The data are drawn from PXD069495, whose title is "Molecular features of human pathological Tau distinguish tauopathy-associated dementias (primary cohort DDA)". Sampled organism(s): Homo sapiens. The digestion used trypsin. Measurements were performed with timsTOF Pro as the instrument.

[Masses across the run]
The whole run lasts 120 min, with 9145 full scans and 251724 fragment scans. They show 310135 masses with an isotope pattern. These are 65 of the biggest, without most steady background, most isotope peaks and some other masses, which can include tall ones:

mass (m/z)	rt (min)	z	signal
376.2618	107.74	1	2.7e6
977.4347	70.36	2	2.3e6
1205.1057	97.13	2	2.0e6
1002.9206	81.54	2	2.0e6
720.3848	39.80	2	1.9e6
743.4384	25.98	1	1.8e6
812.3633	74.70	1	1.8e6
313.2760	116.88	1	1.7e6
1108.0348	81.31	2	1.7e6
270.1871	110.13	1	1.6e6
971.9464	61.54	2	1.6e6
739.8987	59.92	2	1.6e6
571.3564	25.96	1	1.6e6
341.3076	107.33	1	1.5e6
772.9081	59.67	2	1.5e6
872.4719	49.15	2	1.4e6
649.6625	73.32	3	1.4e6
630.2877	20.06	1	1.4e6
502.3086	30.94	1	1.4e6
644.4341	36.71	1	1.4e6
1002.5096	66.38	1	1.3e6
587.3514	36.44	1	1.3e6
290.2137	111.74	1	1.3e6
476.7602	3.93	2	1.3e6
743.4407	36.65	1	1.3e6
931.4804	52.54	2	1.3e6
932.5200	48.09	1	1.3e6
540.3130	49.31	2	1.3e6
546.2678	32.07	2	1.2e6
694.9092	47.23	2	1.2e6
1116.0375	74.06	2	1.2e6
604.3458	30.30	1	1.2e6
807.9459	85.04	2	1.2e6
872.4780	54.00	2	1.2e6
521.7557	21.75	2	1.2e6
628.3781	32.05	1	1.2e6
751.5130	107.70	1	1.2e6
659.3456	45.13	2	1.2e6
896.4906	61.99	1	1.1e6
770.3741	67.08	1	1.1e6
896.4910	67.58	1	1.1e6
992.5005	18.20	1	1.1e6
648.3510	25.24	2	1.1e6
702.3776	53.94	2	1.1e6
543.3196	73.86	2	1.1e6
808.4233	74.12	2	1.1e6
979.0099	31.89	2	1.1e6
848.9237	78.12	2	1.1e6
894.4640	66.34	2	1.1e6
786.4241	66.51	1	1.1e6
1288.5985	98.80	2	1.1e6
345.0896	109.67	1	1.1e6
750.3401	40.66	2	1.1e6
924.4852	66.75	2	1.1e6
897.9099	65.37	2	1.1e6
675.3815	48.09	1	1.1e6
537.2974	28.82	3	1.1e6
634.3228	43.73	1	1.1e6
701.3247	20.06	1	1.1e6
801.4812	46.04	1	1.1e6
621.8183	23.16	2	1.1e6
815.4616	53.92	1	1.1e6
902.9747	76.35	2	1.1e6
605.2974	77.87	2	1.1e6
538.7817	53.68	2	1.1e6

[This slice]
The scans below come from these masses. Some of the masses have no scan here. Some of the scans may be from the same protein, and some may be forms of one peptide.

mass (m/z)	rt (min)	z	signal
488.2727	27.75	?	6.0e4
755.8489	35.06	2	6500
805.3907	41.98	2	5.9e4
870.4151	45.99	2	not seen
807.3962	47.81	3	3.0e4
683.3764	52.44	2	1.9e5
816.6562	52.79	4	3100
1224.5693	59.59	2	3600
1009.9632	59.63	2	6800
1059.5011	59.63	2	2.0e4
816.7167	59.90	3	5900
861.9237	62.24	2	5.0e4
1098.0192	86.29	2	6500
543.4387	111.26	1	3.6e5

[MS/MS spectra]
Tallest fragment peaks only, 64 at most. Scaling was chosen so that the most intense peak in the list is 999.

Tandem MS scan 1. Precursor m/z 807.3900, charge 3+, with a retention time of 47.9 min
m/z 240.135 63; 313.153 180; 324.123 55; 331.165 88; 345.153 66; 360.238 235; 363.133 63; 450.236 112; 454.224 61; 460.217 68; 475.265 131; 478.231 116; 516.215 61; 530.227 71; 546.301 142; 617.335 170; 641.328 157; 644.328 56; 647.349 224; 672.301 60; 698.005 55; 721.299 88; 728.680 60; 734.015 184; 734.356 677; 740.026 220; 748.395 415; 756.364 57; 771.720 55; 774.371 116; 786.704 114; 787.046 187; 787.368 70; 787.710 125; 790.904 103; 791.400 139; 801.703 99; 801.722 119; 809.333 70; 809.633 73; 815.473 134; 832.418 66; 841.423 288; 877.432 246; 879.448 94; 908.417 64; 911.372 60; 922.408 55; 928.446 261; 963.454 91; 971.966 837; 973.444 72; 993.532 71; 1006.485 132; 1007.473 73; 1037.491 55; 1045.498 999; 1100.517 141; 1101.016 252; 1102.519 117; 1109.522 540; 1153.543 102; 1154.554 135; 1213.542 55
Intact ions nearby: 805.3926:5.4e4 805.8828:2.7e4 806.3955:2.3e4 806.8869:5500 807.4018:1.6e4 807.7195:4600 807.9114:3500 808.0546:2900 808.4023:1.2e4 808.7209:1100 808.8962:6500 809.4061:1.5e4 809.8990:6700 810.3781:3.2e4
Peak assignments:
* 313.153 = b3-H2O
* 331.165 = b3
* 360.238 = y3
* 363.133 = internal SC(+71.04)T
* 450.236 = a4
* 460.217 = b4-H2O
* 475.265 = y4
* 478.231 = b4
* 546.301 = y5
* 641.328 = y11^2
* 647.349 = y6
* 721.299 = b6-H2O
* 734.356 = y13^2
* 740.026 = y19^3
* 748.395 = y7
* 790.904 = y14^2
* 791.400 = y14^2 13C
* 801.703 = p-NH3^3
* 832.418 = y15-H2O^2
* 841.423 = y15^2
* 877.432 = y8
* 928.446 = y16^2
* 963.454 = y17-NH3^2
* 971.966 = y17^2
* 973.444 = b17^2
* 1006.485 = y9
* 1045.498 = y18^2
* 1100.517 = y19-H2O^2
* 1101.016 = y19-NH3^2
* 1109.522 = y19^2
* 1153.543 = y10
* 1154.554 = y10 13C
Top candidate: TTQFSC(+71.04)TLGEKFEETTADGRK (confidence 99%)
From: Fatty acid-binding protein 5 (FABP5, Q01469)

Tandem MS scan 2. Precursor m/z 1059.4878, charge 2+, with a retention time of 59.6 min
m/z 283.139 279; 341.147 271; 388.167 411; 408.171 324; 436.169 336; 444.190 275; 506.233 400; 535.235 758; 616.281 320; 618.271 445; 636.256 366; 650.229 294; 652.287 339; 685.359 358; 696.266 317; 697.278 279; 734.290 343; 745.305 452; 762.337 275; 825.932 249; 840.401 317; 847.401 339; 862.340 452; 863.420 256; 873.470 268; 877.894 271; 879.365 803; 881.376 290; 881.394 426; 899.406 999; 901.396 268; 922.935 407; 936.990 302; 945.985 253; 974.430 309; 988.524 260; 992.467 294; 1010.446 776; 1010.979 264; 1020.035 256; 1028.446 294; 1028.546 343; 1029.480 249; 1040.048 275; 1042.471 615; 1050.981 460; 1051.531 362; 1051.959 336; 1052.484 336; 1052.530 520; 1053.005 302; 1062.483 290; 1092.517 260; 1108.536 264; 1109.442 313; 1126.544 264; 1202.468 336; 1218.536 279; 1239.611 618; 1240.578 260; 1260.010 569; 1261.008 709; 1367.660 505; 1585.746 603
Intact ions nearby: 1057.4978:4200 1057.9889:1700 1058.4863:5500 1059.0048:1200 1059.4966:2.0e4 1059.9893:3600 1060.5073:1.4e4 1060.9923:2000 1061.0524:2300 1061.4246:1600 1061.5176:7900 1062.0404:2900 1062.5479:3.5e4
Peak assignments:
* 388.167 = b3
* 436.169 = internal C(+71.04)NF
* 444.190 = internal QEW
* 535.235 = b4
* 616.281 = y5-H2O
* 618.271 = b5-H2O
* 734.290 = b6-NH3
* 745.305 = y6-NH3
* 762.337 = y6
* 862.340 = b8-NH3
* 879.365 = b8
* 881.394 = y7-H2O
* 899.406 = y7
* 922.935 = y16^2
* 974.430 = b9-H2O
* 992.467 = b9
* 1010.446 = y8-NH3
* 1050.981 = p-NH3^2
* 1108.536 = y9-H2O
* 1126.544 = y9
* 1239.611 = y10
* 1367.660 = y12
Top candidate: VC(+71.04)NFTDGALVQHQEWDGK (confidence 85%)
From: Fatty acid-binding protein 5 (FABP5, Q01469) (or a close relative)

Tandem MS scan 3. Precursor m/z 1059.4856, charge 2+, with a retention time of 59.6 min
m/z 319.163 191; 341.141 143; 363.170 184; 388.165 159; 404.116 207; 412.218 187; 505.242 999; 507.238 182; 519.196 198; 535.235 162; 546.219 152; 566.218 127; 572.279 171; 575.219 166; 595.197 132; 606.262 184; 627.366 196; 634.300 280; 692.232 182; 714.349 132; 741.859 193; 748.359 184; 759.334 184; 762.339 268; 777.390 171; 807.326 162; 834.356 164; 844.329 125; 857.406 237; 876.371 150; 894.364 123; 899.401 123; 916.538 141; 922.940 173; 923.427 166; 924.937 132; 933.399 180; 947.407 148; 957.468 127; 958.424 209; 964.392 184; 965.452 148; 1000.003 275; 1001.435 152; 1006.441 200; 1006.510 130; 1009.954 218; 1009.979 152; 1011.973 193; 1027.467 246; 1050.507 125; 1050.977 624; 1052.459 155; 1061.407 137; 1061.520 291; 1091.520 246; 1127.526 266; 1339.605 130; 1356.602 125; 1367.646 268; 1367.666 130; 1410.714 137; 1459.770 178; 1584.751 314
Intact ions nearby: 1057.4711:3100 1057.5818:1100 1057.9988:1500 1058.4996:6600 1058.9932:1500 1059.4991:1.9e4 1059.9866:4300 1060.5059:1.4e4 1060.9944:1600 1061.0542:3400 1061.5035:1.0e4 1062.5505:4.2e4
The same precursor as scan 2 and at about the same time. Recurring here: scan 2's b3, b4, y6, y7, y12 and y16^2.
Peak assignments:
* 319.163 = y3
* 388.165 = b3
* 505.242 = y4
* 507.238 = a4
* 535.235 = b4
* 741.859 = y13^2
* 762.339 = y6
* 857.406 = y15-NH3^2
* 899.401 = y7
* 922.940 = y16^2
* 1001.435 = y17-NH3^2
* 1009.954 = y17^2
* 1027.467 = y8
* 1050.977 = p-NH3^2
* 1091.520 = b10
* 1339.605 = b12-NH3
* 1367.666 = y12
Top candidate: VC(+71.04)NFTDGALVQHQEWDGK (confidence 99%)
From: Fatty acid-binding protein 5 (FABP5, Q01469) (or a close relative)

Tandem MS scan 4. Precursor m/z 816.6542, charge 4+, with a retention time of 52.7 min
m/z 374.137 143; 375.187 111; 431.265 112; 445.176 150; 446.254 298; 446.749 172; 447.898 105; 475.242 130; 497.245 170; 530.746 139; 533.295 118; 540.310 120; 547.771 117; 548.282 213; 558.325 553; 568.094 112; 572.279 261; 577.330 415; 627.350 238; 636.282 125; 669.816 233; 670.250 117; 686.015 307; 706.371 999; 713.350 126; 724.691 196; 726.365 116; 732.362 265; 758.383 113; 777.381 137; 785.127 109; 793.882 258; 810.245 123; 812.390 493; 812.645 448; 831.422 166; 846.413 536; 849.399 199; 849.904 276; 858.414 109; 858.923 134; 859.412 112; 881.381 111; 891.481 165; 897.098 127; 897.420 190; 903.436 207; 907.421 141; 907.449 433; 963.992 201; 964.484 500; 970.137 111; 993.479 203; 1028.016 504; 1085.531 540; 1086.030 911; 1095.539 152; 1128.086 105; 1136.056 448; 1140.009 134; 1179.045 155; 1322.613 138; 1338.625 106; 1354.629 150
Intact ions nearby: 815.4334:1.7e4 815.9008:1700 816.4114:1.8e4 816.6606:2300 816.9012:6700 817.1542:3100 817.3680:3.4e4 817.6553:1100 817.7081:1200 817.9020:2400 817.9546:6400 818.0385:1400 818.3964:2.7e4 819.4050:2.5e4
Peak assignments:
* 446.254 = y8^2
* 497.245 = b8^2
* 540.310 = b5-H2O
* 547.771 = b9^2
* 558.325 = b5
* 572.279 = y14^3
* 577.330 = y5
* 706.371 = y6
* 732.362 = b6
* 793.882 = y13^2
* 812.390 = p-NH3^4
* 812.645 = p-NH3^4 13C
* 846.413 = b7
* 849.399 = y14-NH3^2
* 849.904 = y14-NH3^2 13C
* 891.481 = y8
* 907.449 = y15^2
* 963.992 = y16^2
* 993.479 = b8
* 1028.016 = y18^2
* 1085.531 = y19^2
* 1086.030 = y19^2 13C
* 1136.056 = y20^2
Top candidate: KTQTVC(+71.04)NFTDGALVQHQEWDGKESTITR (confidence 90%)
From: Fatty acid-binding protein 5 (FABP5, Q01469)

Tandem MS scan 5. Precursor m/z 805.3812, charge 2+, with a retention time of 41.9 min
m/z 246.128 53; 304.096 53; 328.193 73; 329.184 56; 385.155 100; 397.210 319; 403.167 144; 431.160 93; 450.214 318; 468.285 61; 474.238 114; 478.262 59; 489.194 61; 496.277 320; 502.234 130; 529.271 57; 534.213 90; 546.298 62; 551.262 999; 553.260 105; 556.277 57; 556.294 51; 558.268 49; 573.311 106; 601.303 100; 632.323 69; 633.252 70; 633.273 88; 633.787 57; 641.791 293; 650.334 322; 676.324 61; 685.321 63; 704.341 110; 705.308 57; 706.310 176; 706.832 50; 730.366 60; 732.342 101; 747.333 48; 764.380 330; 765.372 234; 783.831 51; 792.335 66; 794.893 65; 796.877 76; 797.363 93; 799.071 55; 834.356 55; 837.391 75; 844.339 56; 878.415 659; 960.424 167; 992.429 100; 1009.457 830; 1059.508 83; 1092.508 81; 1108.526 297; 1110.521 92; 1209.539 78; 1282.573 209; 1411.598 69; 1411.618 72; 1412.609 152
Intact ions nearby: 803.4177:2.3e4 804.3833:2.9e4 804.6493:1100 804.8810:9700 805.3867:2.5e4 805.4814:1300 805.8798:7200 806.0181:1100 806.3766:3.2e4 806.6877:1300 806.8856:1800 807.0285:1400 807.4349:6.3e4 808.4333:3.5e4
Peak assignments:
* 304.096 = internal EC(+71.04)
* 385.155 = internal VEC(+71.04)-H2O
* 403.167 = internal VEC(+71.04)
* 450.214 = y3
* 474.238 = a4
* 502.234 = b4
* 551.262 = y4
* 573.311 = a5
* 601.303 = b5
* 632.323 = y5-H2O
* 633.273 = y10-NH3^2
* 641.791 = y10^2
* 650.334 = y5
* 706.310 = y11^2
* 732.342 = b6
* 764.380 = y6
* 878.415 = y7
* 960.424 = b8
* 992.429 = y8-NH3
* 1009.457 = y8
* 1059.508 = b9
* 1108.526 = y9
* 1282.573 = y10
* 1411.618 = y11
Top candidate: VVEC(+71.04)VMNNVTC(+71.04)TR (confidence 99%)
From: Fatty acid-binding protein 5 (FABP5, Q01469)

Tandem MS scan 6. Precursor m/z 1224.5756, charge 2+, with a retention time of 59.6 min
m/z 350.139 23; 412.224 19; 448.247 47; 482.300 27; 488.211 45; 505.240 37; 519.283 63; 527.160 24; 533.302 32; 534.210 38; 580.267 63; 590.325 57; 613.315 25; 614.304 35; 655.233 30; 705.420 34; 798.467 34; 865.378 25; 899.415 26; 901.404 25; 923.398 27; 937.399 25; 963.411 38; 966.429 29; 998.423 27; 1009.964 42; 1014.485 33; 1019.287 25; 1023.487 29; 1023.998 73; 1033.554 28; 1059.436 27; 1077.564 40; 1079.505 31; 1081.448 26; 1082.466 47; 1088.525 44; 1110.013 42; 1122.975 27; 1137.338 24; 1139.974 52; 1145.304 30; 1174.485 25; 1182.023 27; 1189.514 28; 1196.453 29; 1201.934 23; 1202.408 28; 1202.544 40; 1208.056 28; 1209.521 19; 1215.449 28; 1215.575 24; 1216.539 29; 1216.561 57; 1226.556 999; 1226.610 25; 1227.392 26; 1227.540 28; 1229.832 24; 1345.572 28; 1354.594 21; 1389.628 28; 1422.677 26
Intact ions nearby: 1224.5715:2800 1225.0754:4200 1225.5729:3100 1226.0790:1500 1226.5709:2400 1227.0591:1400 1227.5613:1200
Relative to scan 3, this peptide measures about 330.18 Da heavier. Shared peaks include that scan's y4, y7 and y17^2.
Peak assignments:
* 412.224 = b4-H2O
* 488.211 = y4-NH3
* 505.240 = y4
* 865.378 = b7
* 899.415 = y7
* 966.429 = b8
* 1009.964 = y17^2
* 1081.448 = b9
* 1110.013 = y19^2
* 1209.521 = b11
* 1215.575 = p-H2O^2
Top candidate: TQTVC(+71.04)NFTDGALVQHQEWDGK (confidence 90%)
From: Fatty acid-binding protein 5 (FABP5, Q01469) (or a close relative)

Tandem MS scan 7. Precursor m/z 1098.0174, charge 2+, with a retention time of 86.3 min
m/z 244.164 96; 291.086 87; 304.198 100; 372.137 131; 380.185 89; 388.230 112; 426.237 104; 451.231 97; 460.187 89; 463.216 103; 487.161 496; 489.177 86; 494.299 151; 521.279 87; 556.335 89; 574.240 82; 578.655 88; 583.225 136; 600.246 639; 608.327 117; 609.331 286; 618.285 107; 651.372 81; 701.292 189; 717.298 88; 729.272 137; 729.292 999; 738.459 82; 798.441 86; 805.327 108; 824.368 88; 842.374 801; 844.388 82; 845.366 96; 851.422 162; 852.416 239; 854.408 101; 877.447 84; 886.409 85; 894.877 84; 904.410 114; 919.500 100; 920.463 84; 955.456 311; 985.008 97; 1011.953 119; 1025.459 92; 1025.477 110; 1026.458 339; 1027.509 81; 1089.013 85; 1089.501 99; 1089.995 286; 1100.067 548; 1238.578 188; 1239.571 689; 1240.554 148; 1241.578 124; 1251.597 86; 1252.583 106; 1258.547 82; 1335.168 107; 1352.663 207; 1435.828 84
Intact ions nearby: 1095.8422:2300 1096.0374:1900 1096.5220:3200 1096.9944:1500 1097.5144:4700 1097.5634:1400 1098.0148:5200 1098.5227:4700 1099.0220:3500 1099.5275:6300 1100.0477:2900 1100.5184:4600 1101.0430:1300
Peak assignments: nothing assigned
Top candidate: unidentified

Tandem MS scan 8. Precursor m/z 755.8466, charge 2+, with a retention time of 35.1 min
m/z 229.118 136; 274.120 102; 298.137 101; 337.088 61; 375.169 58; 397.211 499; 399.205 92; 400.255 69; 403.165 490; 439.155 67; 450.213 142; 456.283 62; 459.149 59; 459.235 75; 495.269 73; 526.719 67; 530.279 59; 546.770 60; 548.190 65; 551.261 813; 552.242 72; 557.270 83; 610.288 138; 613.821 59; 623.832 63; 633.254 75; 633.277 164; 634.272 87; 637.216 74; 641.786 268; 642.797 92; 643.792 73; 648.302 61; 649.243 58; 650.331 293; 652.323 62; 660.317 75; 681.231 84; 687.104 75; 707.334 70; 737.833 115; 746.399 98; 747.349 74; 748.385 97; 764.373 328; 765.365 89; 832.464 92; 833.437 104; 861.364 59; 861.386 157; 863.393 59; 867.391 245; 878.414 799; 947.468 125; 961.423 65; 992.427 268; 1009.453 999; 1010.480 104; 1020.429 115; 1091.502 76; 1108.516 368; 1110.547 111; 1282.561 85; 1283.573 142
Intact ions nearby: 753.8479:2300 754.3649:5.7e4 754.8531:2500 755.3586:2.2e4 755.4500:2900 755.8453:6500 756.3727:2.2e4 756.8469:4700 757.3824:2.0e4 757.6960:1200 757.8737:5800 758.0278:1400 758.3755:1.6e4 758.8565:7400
Compared with scan 5, the neutral mass is about 99.07 Da lighter. Shared peaks include scan 5's y4, y5, y6, y7, y8, y9, y10 and y10^2. Shifted by that mass: scan 5's b4 to 403.165 (b3 here), b6 to 633.277 (b5 here), b8 to 861.364 (b7 here).
Peak assignments:
* 229.118 = b2
* 274.120 = internal C(+71.04)V
* 375.169 = a3
* 403.165 = b3
* 450.213 = y3
* 551.261 = y4
* 633.277 = b5
* 641.786 = y10^2
* 650.331 = y5
* 747.349 = y6-NH3
* 764.373 = y6
* 861.364 = b7
* 861.386 = y7-NH3
* 878.414 = y7
* 992.427 = y8-NH3
* 1009.453 = y8
* 1091.502 = y9-NH3
* 1108.516 = y9
* 1282.561 = y10
Top candidate: VEC(+71.04)VMNNVTC(+71.04)TR (confidence 99%)
From: Fatty acid-binding protein 5 (FABP5, Q01469)

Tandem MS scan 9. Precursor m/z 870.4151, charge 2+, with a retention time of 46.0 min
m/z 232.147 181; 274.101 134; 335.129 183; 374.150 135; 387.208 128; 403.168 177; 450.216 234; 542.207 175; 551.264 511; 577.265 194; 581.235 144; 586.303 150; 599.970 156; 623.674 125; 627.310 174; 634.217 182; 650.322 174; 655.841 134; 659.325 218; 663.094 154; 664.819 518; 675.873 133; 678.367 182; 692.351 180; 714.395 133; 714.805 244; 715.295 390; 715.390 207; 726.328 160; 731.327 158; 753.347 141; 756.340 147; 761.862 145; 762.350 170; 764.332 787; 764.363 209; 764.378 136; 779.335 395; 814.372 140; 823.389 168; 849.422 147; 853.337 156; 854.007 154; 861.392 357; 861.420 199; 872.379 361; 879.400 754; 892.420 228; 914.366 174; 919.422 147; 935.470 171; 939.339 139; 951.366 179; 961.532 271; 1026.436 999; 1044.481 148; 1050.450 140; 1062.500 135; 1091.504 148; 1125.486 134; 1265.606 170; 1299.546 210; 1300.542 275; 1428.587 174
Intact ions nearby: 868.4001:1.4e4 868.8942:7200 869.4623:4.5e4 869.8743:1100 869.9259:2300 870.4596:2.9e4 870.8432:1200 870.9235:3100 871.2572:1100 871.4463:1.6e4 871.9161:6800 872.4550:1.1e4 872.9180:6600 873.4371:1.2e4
Relative to scan 5, the neutral mass is about 130.07 Da heavier. The peaks in common include scan 5's y3, y4, y5 and y6.
Peak assignments:
* 403.168 = internal VEC(+71.04)
* 450.216 = y3
* 551.264 = y4
* 650.322 = y5
* 714.395 = b6
* 714.805 = y11^2
* 764.332 = y12^2
* 764.378 = y6
* 861.392 = p-H2O^2
* 861.420 = b7
* 879.400 = y7
* 1026.436 = y8
* 1125.486 = y9
* 1299.546 = y10
* 1300.542 = y10 13C
* 1428.587 = y11
Top candidate: LVVEC(+71.04)VM(+15.99)N(+0.98)NVTC(+71.04)TR (confidence 90%); else LVVEC(+71.04)VM(+15.99)NN(+0.98)VTC(+71.04)TR (confidence 10%)
From: Fatty acid-binding protein 5 (FABP5, Q01469)

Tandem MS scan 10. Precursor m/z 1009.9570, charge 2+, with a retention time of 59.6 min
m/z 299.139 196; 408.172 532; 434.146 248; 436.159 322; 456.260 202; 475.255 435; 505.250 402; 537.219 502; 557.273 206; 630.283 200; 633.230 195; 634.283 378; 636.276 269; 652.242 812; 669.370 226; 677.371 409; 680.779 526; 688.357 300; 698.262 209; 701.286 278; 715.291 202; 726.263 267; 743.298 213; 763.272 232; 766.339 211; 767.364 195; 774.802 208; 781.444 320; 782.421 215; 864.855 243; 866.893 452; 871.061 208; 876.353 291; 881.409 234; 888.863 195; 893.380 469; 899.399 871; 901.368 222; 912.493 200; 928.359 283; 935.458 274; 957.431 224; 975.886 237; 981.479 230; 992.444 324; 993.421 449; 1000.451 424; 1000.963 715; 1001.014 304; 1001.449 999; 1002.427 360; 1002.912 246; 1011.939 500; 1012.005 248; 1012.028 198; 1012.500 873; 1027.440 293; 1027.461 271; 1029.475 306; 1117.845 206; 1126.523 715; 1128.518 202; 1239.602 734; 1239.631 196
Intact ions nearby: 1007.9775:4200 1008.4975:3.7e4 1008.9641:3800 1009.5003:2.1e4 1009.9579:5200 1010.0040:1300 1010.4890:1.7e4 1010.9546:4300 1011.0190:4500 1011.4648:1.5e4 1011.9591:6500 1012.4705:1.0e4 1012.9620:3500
Relative to scan 3, this peptide measures about 99.06 Da lighter. The two peak together, so the shorter may have broken off the longer in the ion source. The peaks in common include scan 3's y4, y7 and y8. Shifted by that mass: that scan's b10 to 992.444 (b9 here).
Peak assignments:
* 408.172 = a3
* 436.159 = b3
* 505.250 = y4
* 537.219 = b4
* 634.283 = y5
* 652.242 = b5
* 763.272 = b7-NH3
* 876.353 = b8-NH3
* 893.380 = b8
* 899.399 = y7
* 992.444 = b9
* 1000.963 = p-H2O^2
* 1001.449 = p-NH3^2
* 1027.461 = y8
* 1126.523 = y9
* 1239.602 = y10
Top candidate: C(+71.04)NFTDGALVQHQEWDGK (confidence 99%)
From: Fatty acid-binding protein 5 (FABP5, Q01469) (or a close relative)

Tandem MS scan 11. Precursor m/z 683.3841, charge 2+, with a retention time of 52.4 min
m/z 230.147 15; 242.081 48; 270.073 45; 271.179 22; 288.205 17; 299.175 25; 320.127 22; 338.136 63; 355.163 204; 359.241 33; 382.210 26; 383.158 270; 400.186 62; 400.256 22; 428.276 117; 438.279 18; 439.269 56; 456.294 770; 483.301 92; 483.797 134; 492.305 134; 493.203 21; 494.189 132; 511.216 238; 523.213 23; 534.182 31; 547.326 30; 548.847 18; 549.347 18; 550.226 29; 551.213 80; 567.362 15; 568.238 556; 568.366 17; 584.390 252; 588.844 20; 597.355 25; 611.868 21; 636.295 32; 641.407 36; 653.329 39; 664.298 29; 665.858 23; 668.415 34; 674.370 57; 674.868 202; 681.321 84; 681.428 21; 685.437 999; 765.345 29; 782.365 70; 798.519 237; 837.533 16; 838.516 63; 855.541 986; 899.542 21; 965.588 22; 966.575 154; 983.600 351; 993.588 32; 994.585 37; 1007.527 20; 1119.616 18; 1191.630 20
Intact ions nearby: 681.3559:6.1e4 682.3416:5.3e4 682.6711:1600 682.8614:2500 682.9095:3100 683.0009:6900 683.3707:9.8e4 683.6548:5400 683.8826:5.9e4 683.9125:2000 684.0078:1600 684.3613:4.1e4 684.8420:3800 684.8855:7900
Peak assignments:
* 271.179 = y2-NH3
* 288.205 = y2
* 359.241 = y3
* 550.226 = b4-H2O
* 551.213 = b4-NH3
* 568.238 = b4
* 653.329 = a5
* 664.298 = b5-NH3
* 668.415 = y7-NH3
* 674.370 = p-H2O^2
* 674.868 = p-NH3^2
* 681.321 = b5
* 685.437 = y7
* 798.519 = y8
* 1007.527 = b9
* 1191.630 = b11
Top candidate: YM(+15.99)KELGVGIALR (confidence 45%)
From: Fatty acid-binding protein 5 (FABP5, Q01469), if the peptide is right

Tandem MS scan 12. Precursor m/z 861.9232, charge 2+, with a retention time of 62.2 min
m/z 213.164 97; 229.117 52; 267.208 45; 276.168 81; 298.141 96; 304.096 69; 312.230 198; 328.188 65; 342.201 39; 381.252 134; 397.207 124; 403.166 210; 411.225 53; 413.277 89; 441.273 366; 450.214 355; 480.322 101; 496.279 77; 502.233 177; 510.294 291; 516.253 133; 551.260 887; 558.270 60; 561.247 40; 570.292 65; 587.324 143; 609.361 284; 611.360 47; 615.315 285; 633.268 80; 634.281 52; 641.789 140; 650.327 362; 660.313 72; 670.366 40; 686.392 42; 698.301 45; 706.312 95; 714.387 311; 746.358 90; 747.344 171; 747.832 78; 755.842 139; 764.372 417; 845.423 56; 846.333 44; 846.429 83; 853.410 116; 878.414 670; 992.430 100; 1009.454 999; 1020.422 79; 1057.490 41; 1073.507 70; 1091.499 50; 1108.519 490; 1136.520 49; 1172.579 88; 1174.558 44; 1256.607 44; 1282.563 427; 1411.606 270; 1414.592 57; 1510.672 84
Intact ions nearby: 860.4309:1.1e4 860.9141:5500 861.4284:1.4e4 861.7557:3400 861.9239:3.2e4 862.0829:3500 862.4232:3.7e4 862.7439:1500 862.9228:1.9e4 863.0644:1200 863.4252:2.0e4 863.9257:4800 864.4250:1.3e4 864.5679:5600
Compared with scan 5, this peptide measures about 113.08 Da heavier. The peaks in common include that scan's y6, y7, y8, y9, y10, y10^2, y11 and y11^2. Shifted by that mass: that scan's b4 to 615.315 (b5 here), b5 to 714.387 (b6 here), b6 to 845.423 (b7 here), b8 to 1073.507 (b9 here), b9 to 1172.579 (b10 here).
Peak assignments:
* 213.164 = b2
* 229.117 = internal VE
* 276.168 = y2
* 304.096 = internal EC(+71.04)
* 312.230 = b3
* 328.188 = internal VVE
* 403.166 = internal VEC(+71.04)
* 413.277 = a4
* 441.273 = b4
* 450.214 = y3
* 502.233 = internal VVEC(+71.04)
* 551.260 = y4
* 587.324 = a5
* 615.315 = b5
* 633.268 = y10-NH3^2
* 641.789 = y10^2
* 650.327 = y5
* 686.392 = a6
* 706.312 = y11^2
* 714.387 = b6
* 746.358 = y6-H2O
* 747.344 = y6-NH3
* 755.842 = y12^2
* 764.372 = y6
* 845.423 = b7
* 853.410 = p-NH3^2
* 878.414 = y7
* 992.430 = y8-NH3
* 1009.454 = y8
* 1073.507 = b9
* 1091.499 = y9-NH3
* 1108.519 = y9
* 1172.579 = b10
* 1256.607 = b11-NH3
* 1282.563 = y10
* 1411.606 = y11
* 1510.672 = y12
Top candidate: LVVEC(+71.04)VMNNVTC(+71.04)TR (confidence 99%)
From: Fatty acid-binding protein 5 (FABP5, Q01469)

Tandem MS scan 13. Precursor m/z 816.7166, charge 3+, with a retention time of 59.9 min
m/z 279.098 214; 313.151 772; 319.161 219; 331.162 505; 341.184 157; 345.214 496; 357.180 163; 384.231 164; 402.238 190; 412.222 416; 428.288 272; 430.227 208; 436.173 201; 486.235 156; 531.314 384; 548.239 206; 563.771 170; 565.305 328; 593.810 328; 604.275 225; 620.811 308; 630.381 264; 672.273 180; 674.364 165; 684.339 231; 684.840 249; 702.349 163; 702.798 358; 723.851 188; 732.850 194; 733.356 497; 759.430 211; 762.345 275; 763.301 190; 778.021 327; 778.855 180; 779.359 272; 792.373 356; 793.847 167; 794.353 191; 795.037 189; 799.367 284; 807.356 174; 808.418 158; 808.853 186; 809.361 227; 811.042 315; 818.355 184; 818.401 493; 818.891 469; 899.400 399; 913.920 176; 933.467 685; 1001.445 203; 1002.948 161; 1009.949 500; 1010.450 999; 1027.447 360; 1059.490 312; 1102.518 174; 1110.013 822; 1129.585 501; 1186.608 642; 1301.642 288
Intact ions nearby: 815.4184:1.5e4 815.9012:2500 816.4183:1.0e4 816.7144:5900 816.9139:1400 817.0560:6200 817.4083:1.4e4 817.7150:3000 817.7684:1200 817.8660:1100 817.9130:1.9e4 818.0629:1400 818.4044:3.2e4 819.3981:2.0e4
Same neutral mass as scan 6, in a different charge state and at about the same time. The peaks in common include scan 6's y7, y17^2 and y19^2.
Peak assignments:
* 313.151 = b3-H2O
* 319.161 = y3
* 331.162 = b3
* 412.222 = b4-H2O
* 430.227 = b4
* 563.771 = y9^2
* 604.275 = b5
* 684.339 = y12^2
* 684.840 = y12^2 13C
* 732.850 = y13-H2O^2
* 762.345 = y6
* 792.373 = y14^2
* 811.042 = p-NH3^3
* 899.400 = y7
* 913.920 = y16-H2O^2
* 1001.445 = y17-NH3^2
* 1009.949 = y17^2
* 1010.450 = y8-NH3
* 1027.447 = y8
* 1059.490 = y18^2
* 1110.013 = y19^2
Top candidate: TQTVC(+71.04)NFTDGALVQHQEWDGK (confidence 99%)
From: Fatty acid-binding protein 5 (FABP5, Q01469) (or a close relative)

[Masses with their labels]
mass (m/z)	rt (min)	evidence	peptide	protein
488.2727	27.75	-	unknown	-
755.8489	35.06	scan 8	VEC(+71.04)VMNNVTC(+71.04)TR	FABP5
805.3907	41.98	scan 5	VVEC(+71.04)VMNNVTC(+71.04)TR	FABP5
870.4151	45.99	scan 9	LVVEC(+71.04)VM(+15.99)N(+0.98)NVTC(+71.04)TR (site uncertain)	FABP5
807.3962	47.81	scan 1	TTQFSC(+71.04)TLGEKFEETTADGRK	FABP5
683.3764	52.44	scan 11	YM(+15.99)KELGVGIALR (only a guess)	FABP5, if the peptide is right
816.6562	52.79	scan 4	KTQTVC(+71.04)NFTDGALVQHQEWDGKESTITR	FABP5
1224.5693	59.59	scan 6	TQTVC(+71.04)NFTDGALVQHQEWDGK	FABP5 (or a close relative)
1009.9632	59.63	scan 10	C(+71.04)NFTDGALVQHQEWDGK	FABP5 (or a close relative)
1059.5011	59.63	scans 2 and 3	VC(+71.04)NFTDGALVQHQEWDGK	FABP5 (or a close relative)
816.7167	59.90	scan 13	TQTVC(+71.04)NFTDGALVQHQEWDGK	FABP5 (or a close relative)
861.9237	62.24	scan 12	LVVEC(+71.04)VMNNVTC(+71.04)TR	FABP5
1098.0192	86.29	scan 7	unknown	-
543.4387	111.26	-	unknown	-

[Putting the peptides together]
- Scans 1, 2, 3, 4, 5, 6, 8, 9, 10, 12 and 13: 8 peptides of Fatty acid-binding protein 5 (FABP5, Q01469). These scans cover residues 62-109 and 116-129 of its 135 residues. 3 of the peptides could also come from a close relative. Scan 11 may belong here too.